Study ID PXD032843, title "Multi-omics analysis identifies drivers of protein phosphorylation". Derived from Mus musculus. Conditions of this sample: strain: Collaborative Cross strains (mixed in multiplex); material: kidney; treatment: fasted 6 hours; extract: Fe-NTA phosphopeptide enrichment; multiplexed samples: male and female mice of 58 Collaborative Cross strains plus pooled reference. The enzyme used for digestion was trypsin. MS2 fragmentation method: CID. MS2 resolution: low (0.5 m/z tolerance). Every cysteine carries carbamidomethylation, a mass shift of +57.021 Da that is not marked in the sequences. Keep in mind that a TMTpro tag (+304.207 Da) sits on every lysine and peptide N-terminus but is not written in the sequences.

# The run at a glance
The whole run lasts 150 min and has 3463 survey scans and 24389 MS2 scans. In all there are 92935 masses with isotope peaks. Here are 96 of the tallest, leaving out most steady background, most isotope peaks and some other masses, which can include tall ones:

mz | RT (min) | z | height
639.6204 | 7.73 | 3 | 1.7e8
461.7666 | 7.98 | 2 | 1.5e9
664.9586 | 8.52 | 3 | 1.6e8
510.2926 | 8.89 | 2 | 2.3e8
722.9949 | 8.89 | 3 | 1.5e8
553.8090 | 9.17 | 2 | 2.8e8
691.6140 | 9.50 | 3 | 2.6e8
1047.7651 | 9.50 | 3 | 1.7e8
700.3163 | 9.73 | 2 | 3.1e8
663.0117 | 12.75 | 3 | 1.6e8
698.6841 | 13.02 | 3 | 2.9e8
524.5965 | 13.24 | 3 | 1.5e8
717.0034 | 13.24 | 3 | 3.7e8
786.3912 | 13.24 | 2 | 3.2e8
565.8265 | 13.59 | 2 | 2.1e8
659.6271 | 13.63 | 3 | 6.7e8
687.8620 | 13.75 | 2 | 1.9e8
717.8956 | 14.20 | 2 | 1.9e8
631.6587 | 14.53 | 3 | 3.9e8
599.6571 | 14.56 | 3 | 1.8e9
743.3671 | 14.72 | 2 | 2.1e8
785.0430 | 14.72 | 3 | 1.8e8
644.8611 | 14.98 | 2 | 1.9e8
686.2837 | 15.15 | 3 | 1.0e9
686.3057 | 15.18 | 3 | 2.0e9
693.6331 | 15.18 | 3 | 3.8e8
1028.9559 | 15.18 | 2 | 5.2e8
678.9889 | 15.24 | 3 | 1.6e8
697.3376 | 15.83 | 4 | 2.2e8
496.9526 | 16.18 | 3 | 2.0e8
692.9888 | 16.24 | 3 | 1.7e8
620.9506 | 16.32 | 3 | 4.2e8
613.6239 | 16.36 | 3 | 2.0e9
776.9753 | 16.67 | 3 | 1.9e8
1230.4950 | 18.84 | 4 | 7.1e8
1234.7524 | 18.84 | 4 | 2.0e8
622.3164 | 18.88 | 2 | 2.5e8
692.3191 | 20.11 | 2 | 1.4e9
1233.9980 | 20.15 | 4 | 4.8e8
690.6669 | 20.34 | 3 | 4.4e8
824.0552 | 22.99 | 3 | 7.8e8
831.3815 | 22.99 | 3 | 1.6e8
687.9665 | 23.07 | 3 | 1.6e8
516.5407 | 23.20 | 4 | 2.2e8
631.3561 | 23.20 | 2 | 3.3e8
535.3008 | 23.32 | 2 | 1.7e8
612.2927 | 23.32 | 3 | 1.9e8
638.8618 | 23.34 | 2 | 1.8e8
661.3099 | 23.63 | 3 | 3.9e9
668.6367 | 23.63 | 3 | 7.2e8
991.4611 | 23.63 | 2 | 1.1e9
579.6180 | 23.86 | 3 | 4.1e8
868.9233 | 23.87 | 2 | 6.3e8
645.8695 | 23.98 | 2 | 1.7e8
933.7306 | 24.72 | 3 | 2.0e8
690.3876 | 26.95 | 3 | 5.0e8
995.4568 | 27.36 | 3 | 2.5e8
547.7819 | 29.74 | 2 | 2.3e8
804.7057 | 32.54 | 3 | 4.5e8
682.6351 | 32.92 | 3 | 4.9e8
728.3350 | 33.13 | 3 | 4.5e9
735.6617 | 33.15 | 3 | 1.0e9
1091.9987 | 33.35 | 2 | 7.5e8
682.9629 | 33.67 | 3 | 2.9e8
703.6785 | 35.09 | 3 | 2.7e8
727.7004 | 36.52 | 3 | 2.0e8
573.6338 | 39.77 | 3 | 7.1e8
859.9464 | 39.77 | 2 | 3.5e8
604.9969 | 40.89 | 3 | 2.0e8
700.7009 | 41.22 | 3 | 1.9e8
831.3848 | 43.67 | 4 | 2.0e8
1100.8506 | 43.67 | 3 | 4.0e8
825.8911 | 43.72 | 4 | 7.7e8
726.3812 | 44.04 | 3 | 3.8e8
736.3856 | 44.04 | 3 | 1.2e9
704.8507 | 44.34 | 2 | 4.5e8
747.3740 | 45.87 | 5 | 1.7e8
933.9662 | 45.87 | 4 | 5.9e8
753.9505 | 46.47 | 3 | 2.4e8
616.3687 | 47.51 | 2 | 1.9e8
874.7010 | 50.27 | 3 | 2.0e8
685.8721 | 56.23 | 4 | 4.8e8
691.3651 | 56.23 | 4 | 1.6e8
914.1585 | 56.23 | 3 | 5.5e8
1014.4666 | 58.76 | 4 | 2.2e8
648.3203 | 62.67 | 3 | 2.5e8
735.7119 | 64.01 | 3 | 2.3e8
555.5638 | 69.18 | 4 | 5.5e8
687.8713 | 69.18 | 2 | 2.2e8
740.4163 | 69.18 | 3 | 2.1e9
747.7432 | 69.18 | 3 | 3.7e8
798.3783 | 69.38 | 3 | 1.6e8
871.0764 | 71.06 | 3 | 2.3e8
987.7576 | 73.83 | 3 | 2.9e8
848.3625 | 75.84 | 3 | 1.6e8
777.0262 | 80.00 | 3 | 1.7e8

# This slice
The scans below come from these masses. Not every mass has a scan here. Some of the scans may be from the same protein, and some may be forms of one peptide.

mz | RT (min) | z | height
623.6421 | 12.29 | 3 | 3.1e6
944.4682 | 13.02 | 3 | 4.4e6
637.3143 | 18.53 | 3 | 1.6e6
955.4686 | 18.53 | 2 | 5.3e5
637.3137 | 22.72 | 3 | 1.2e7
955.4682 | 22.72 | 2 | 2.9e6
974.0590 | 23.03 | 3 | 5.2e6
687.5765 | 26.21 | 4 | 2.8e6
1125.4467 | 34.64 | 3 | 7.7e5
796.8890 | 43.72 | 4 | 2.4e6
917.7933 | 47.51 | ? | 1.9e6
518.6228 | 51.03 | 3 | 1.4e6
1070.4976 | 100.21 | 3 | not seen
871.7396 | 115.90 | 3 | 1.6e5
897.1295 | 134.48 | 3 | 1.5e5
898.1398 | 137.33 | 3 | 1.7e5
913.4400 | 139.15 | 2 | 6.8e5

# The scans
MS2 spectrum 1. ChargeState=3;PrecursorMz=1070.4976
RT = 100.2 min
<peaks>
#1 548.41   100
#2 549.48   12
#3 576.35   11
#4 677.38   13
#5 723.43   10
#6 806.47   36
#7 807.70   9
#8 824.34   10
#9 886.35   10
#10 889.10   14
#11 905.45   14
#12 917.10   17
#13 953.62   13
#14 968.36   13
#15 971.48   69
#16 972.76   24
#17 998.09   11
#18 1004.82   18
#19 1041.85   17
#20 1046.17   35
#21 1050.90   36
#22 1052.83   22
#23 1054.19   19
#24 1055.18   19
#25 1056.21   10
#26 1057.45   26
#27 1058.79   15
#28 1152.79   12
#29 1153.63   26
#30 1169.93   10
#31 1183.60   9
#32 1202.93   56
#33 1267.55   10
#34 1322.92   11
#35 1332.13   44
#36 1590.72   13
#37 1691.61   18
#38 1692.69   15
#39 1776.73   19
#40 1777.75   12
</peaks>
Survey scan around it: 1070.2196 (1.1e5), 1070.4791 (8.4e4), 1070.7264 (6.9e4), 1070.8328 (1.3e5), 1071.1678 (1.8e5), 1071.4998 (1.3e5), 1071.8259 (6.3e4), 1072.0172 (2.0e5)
Fragment matches:
  548.41 y2
  549.48 y2 M+1
  576.35 b3
  677.38 y3
  723.43 b4
  806.47 y4
  824.34 b5
  889.10 b12²⁺
  905.45 y5
  971.48 b6
  998.09 y13-H2O²⁺
  1152.79 b16²⁺
  1183.60 y7
  1202.93 b17²⁺
  1590.72 b11
  1776.73 b12
  1777.75 b12 M+1
Sequence: GDVFTM(ox)PEDDYWSYDYVEEPK (99%)

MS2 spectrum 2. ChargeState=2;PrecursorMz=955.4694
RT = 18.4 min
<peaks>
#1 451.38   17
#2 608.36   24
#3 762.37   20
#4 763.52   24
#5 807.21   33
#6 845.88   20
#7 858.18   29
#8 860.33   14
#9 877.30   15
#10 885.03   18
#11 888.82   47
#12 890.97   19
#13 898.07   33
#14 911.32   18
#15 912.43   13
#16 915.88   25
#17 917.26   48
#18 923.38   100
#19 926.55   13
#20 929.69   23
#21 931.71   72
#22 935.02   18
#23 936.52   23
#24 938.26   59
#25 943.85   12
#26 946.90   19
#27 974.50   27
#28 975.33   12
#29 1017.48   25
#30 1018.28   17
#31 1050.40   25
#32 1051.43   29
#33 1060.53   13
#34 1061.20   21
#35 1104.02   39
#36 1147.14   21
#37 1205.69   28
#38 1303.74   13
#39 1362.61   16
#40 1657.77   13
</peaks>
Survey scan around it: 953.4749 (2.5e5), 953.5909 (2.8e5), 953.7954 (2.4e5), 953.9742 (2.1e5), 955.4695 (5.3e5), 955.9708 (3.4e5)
Fragment matches:
  451.38 y1
  608.36 b3
  762.37 y4-H3PO4
  860.33 y4
  877.30 y5-H3PO4
  1050.40 b7
  1205.69 y7
Sequence: SSEPTEDVET(ph)K (99%)

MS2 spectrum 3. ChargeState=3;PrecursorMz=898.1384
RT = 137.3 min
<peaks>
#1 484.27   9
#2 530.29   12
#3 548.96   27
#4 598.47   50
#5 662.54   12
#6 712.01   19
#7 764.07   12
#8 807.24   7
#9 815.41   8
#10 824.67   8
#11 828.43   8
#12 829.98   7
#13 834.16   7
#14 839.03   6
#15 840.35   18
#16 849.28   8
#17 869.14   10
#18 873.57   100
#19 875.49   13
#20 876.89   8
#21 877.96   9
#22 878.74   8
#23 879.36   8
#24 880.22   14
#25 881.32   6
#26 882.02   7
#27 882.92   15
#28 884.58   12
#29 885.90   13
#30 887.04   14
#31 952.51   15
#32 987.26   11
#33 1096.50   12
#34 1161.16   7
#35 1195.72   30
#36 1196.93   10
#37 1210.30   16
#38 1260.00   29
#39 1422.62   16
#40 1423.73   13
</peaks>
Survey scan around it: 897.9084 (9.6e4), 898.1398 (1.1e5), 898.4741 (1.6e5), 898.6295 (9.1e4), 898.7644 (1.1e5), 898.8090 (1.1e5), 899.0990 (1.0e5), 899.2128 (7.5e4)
Fragment matches:
  484.27 b7²⁺
  530.29 b3
  548.96 b8²⁺
  598.47 b9²⁺
  764.07 b12²⁺
  828.43 b13²⁺
  952.51 b15²⁺
  987.26 b16-H2O²⁺
  1096.50 b8
  1195.72 b9
  1210.30 b20²⁺
  1260.00 b21²⁺
Sequence: GPAPLNLEVPAYEFTSDDVVVVG (60%) or another sequence or form (40%)

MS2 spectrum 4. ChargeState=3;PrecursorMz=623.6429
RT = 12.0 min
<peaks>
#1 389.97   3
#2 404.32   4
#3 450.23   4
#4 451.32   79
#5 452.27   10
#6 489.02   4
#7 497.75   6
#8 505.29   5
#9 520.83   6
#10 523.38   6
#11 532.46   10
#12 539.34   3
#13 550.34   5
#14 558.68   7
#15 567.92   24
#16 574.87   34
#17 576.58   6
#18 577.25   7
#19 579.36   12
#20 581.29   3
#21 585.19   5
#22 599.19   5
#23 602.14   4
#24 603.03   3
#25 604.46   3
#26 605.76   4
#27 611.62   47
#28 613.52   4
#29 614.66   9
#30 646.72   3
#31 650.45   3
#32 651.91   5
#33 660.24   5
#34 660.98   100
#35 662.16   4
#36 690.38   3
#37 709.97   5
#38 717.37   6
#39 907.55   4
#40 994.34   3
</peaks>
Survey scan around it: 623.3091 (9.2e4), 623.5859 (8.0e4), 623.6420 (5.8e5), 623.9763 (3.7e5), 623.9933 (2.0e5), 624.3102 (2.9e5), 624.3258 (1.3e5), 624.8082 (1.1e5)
Fragment matches:
  451.32 y1
  452.27 y1 M+1
  497.75 b6²⁺
  532.46 b7-H2O²⁺ or y2-H2O
  550.34 y2
  567.92 b8-H2O²⁺
  611.62 b9-H3PO4²⁺
  650.45 b3
  709.97 b10²⁺
  717.37 y3
  907.55 b5
  994.34 b6
Sequence: SEEEQSSAS(ph)VK (55%) or SEEEQSS(ph)ASVK (40%)
The doubt is over which residue is modified.

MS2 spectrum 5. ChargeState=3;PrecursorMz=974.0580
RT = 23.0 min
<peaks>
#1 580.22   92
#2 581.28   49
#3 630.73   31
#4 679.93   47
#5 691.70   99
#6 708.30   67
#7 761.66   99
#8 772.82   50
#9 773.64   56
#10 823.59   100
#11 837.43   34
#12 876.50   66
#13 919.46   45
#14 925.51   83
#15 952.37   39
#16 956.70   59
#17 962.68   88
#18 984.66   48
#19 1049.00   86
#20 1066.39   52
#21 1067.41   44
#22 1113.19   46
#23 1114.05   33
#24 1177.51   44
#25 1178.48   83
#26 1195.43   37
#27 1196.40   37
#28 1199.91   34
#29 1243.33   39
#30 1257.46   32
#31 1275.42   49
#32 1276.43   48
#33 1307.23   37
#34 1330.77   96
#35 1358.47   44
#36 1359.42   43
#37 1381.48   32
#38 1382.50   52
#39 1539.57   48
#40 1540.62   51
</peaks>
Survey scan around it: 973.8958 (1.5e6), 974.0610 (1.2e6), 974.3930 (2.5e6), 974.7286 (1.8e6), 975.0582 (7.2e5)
Fragment matches:
  580.22 y5
  691.70 y12²⁺
  708.30 y6
  772.82 y13²⁺
  823.59 y14²⁺
  837.43 y7
  952.37 y8
  1066.39 y9
  1067.41 y9 M+1
  1177.51 b8-H3PO4
  1195.43 y10
  1199.91 b18²⁺
  1257.46 b8-H2O
  1275.42 b8
  1276.43 b8 M+1
  1358.47 b9-H2O
  1359.42 b9-H2O M+1
  1381.48 y12
  1539.57 b10
  1540.62 b10 M+1
Sequence: VEEDS(ph)DSETYGEENDEQGNFSR (65%) or VEEDSDS(ph)ETYGEENDEQGNFSR (20%) or another sequence or form (15%)
The doubt is over which residue is modified.

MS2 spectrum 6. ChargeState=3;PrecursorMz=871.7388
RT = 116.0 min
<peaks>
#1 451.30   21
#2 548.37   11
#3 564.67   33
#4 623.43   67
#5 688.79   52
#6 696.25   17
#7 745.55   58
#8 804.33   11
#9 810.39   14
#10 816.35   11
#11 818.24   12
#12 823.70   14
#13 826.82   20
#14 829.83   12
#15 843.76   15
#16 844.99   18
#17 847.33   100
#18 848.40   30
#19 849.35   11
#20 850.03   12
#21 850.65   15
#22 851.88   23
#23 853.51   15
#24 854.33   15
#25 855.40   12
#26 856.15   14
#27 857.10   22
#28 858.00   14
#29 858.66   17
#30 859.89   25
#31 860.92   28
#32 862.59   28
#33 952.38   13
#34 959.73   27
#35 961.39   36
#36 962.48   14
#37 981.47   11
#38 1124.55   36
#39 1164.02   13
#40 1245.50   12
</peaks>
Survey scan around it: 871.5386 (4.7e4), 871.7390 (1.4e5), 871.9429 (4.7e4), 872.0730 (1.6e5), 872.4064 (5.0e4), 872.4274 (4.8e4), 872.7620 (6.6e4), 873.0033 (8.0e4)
Fragment matches:
  451.30 y3
  623.43 b8²⁺
  688.79 b9²⁺
  696.25 b10-H3PO4²⁺
  745.55 b10²⁺
  804.33 y14-H3PO4²⁺
  826.82 b11²⁺
  847.33 y7
  848.40 y7 M+1
  853.51 y14²⁺
  860.92 y15-H3PO4²⁺
  961.39 y8
  962.48 y8 M+1
  1124.55 y9
  1245.50 b8
Sequence: SCENLS(ph)AVMLYNPGLEFER (80%) or S(ph)CENLSAVMLYNPGLEFER (10%)
The doubt is over which residue is modified.

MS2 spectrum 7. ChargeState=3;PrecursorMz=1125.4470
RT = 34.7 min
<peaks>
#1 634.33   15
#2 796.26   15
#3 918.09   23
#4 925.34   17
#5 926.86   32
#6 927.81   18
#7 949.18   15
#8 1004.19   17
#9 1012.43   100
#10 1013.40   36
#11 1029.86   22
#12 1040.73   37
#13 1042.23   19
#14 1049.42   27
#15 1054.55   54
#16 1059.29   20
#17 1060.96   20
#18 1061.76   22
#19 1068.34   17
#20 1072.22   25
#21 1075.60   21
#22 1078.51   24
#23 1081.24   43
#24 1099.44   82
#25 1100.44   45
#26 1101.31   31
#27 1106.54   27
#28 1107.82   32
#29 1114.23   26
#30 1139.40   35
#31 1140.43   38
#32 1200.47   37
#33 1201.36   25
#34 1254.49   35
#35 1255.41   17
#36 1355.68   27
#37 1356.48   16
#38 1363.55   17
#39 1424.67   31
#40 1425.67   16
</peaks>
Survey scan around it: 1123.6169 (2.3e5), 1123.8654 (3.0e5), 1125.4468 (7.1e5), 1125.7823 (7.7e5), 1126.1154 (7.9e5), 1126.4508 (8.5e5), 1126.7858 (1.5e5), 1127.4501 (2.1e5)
Fragment matches:
  634.33 y6
  796.26 b5
  918.09 y17-H2O²⁺
  925.34 b6
  926.86 y17²⁺
  1012.43 y9
  1013.40 y9 M+1
  1060.96 y19²⁺
  1099.44 y10
  1100.44 y10 M+1
  1139.40 b8
  1200.47 y11
  1201.36 y11 M+1
  1254.49 b9
  1255.41 b9 M+1
  1355.68 b10
  1356.48 b10 M+1
  1363.55 y12
  1424.67 b11-H3PO4
  1425.67 b11-H3PO4 M+1
Sequence: SGSMEEDVDTS(ph)PGGDYYTSPNS(ph)PTSSSR (70%) or SGSMEEDVDTSPGGDY(ph)YTSPNS(ph)PTSSSR (5%) or another sequence or form (25%)
The doubt is over which residue is modified.

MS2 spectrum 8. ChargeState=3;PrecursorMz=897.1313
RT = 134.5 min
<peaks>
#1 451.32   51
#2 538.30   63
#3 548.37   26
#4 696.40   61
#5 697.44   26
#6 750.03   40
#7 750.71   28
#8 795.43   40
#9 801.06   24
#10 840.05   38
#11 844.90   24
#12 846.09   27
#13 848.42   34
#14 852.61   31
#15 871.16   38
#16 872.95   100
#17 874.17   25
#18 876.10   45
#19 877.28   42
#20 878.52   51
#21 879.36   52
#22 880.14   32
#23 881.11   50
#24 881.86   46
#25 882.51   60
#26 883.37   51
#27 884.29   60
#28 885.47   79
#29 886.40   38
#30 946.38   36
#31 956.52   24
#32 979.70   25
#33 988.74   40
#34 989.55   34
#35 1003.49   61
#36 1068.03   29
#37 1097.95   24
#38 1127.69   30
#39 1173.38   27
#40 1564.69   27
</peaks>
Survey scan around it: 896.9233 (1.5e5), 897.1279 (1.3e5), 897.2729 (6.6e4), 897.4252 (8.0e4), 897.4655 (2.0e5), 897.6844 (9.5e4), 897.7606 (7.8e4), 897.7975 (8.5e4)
Fragment matches:
  451.32 y1
  538.30 y2
  696.40 y4
  697.44 y4 M+1
  750.03 y11²⁺
  795.43 y5
  848.42 b5-H3PO4
  872.95 y14²⁺
  882.51 y6
  946.38 b5 or y15²⁺
  1003.49 b6
Sequence: S(ph)VDIFGSTPFQPFSVSASK (55%) or SVDIFGST(ph)PFQPFSVSASK (20%) or SVDIFGS(ph)TPFQPFSVSASK (10%) or another sequence or form (15%)
The doubt is over which residue is modified.

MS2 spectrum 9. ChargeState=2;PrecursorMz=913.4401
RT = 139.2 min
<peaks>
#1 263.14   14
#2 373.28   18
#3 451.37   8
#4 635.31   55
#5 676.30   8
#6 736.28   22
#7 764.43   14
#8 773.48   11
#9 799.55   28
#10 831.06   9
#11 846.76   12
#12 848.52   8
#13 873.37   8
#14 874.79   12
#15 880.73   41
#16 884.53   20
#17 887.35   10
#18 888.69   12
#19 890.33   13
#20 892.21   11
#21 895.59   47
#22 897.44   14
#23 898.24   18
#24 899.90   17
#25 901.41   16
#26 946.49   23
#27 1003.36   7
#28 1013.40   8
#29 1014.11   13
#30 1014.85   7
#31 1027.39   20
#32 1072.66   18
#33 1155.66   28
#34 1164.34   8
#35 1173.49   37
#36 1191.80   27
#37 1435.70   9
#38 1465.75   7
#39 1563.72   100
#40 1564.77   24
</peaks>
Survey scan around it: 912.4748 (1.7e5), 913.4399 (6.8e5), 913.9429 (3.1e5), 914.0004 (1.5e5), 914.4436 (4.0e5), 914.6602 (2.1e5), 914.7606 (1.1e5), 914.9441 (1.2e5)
Fragment matches:
  263.14 y2
  373.28 y3-H2O
  635.31 y5
  736.28 y6
  799.55 b4
  848.52 b5-H3PO4
  880.73 y8
  946.49 b5
  1003.36 b6
  1027.39 y9
  1072.66 b7-H2O
  1173.49 b8-H2O
  1191.80 b8
  1435.70 b10
  1465.75 b11-H3PO4
  1563.72 b11
  1564.77 b11 M+1
Sequence: S(ph)VDIFGSTPFQPF (99%)

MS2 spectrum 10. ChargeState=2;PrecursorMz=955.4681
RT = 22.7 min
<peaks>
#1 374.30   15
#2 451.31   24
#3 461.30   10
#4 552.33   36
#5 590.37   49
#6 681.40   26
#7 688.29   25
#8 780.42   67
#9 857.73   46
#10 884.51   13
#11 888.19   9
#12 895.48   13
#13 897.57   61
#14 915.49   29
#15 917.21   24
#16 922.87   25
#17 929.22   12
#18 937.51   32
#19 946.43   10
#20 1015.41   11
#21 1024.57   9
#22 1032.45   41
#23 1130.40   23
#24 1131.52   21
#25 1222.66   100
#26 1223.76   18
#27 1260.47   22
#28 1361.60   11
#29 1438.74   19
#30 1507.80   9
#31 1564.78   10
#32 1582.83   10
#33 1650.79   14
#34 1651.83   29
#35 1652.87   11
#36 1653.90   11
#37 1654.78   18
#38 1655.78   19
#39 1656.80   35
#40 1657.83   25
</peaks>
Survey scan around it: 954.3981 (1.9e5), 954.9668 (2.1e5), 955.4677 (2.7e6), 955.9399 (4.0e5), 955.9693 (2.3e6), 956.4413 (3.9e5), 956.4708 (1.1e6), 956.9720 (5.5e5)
Fragment matches:
  451.31 y1
  461.30 b2-H3PO4
  552.33 y2
  590.37 b3-H3PO4
  681.40 y3
  688.29 b3
  780.42 y4
  895.48 y5
  946.43 precursor-H2O²⁺
  1015.41 b6
  1024.57 y6
  1032.45 b7-H3PO4
  1130.40 b7
  1222.66 y8
  1223.76 y8 M+1
  1260.47 b9-H3PO4
  1361.60 b10-H3PO4
  1438.74 y10
Sequence: S(ph)SEPTEDVETK (95%)

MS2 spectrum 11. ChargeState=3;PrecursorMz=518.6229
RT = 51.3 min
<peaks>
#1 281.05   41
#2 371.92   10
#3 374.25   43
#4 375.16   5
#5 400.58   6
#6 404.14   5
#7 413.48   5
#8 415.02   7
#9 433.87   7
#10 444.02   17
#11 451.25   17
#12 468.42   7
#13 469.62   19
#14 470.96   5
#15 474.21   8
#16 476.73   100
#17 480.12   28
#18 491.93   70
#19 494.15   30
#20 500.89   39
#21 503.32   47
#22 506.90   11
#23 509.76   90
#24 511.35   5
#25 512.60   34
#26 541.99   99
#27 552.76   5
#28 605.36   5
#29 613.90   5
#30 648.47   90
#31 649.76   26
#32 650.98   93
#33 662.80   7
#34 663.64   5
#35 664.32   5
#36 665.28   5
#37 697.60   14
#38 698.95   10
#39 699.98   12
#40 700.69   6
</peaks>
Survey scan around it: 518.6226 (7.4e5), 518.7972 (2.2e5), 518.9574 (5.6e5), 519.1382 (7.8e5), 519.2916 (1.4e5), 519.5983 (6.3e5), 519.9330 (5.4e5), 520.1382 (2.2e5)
Fragment matches: nothing assigned
Sequence: unassigned

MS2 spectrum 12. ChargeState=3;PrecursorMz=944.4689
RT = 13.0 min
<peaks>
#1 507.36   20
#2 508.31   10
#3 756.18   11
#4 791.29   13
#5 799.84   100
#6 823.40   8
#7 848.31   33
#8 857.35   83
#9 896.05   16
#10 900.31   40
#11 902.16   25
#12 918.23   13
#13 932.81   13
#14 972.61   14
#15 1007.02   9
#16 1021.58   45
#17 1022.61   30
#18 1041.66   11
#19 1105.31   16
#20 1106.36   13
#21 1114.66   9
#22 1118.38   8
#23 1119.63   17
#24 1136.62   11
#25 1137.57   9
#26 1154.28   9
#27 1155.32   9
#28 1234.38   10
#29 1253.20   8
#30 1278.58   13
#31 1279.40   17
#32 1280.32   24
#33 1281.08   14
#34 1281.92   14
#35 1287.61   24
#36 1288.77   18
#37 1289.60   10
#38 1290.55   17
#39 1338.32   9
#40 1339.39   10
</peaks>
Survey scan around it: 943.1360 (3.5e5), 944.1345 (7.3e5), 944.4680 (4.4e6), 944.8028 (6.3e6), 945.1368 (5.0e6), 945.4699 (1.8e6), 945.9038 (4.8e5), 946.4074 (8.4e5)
Fragment matches:
  507.36 b2
  756.18 y10²⁺
  799.84 y11²⁺
  823.40 y6
  848.31 y12-H2O²⁺
  857.35 y12²⁺
  1021.58 y8
  1022.61 y8 M+1
  1136.62 b8-H3PO4
  1137.57 b8-H3PO4 M+1
  1234.38 b8
Sequence: SDQSS(ph)TEDSGKPTGGNSGK (40%) or SDQS(ph)STEDSGKPTGGNSGK (40%) or SDQSST(ph)EDSGKPTGGNSGK (10%) or S(ph)DQSSTEDSGKPTGGNSGK (5%)
The doubt is over which residue is modified.

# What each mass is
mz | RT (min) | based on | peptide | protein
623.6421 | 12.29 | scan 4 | SEEEQSSAS(ph)VK (site uncertain) | Hnrnpc
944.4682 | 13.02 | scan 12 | SDQSS(ph)TEDSGKPTGGNSGK (site uncertain) | Tgoln1 (or a close relative)
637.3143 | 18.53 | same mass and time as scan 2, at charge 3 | SSEPTEDVET(ph)K | Tgoln1 (or a close relative)
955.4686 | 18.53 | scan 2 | SSEPTEDVET(ph)K | Tgoln1 (or a close relative)
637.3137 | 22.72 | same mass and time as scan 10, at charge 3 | S(ph)SEPTEDVETK | Tgoln1 (or a close relative)
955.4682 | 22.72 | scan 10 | S(ph)SEPTEDVETK | Tgoln1 (or a close relative)
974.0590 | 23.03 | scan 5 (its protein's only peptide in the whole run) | VEEDS(ph)DSETYGEENDEQGNFSR (site uncertain) | Aven (rests on one peptide)
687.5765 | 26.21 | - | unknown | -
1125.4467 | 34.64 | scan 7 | SGSMEEDVDTS(ph)PGGDYYTSPNS(ph)PTSSSR (uncertain) | Nfic, if the peptide is right
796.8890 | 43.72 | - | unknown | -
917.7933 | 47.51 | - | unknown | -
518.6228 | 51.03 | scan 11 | unknown | -
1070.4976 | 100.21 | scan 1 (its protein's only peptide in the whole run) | GDVFTM(ox)PEDDYWSYDYVEEPK | Vtn (rests on one peptide)
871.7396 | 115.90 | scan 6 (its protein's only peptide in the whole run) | SCENLS(ph)AVMLYNPGLEFER (site uncertain) | Kif16b (rests on one peptide)
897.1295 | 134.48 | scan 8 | S(ph)VDIFGSTPFQPFSVSASK (site uncertain) | Bmp2k
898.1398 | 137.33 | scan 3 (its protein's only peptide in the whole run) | GPAPLNLEVPAYEFTSDDVVVVG (uncertain) | Uqcrfs1, if the peptide is right (rests on one peptide)
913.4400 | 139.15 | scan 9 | S(ph)VDIFGSTPFQPF | Bmp2k

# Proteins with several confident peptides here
- Scans 2, 10 and 12: 2 peptides of Trans-Golgi network integral membrane protein 1 (Tgoln1, Q62313). These scans cover residues 126-144 and 230-240 of its 353 residues. Each could also come from a close relative.
- Scans 8 and 9: 2 peptides of BMP-2-inducible protein kinase (Bmp2k, Q91Z96). These scans cover residues 908-926 of its 1138 residues.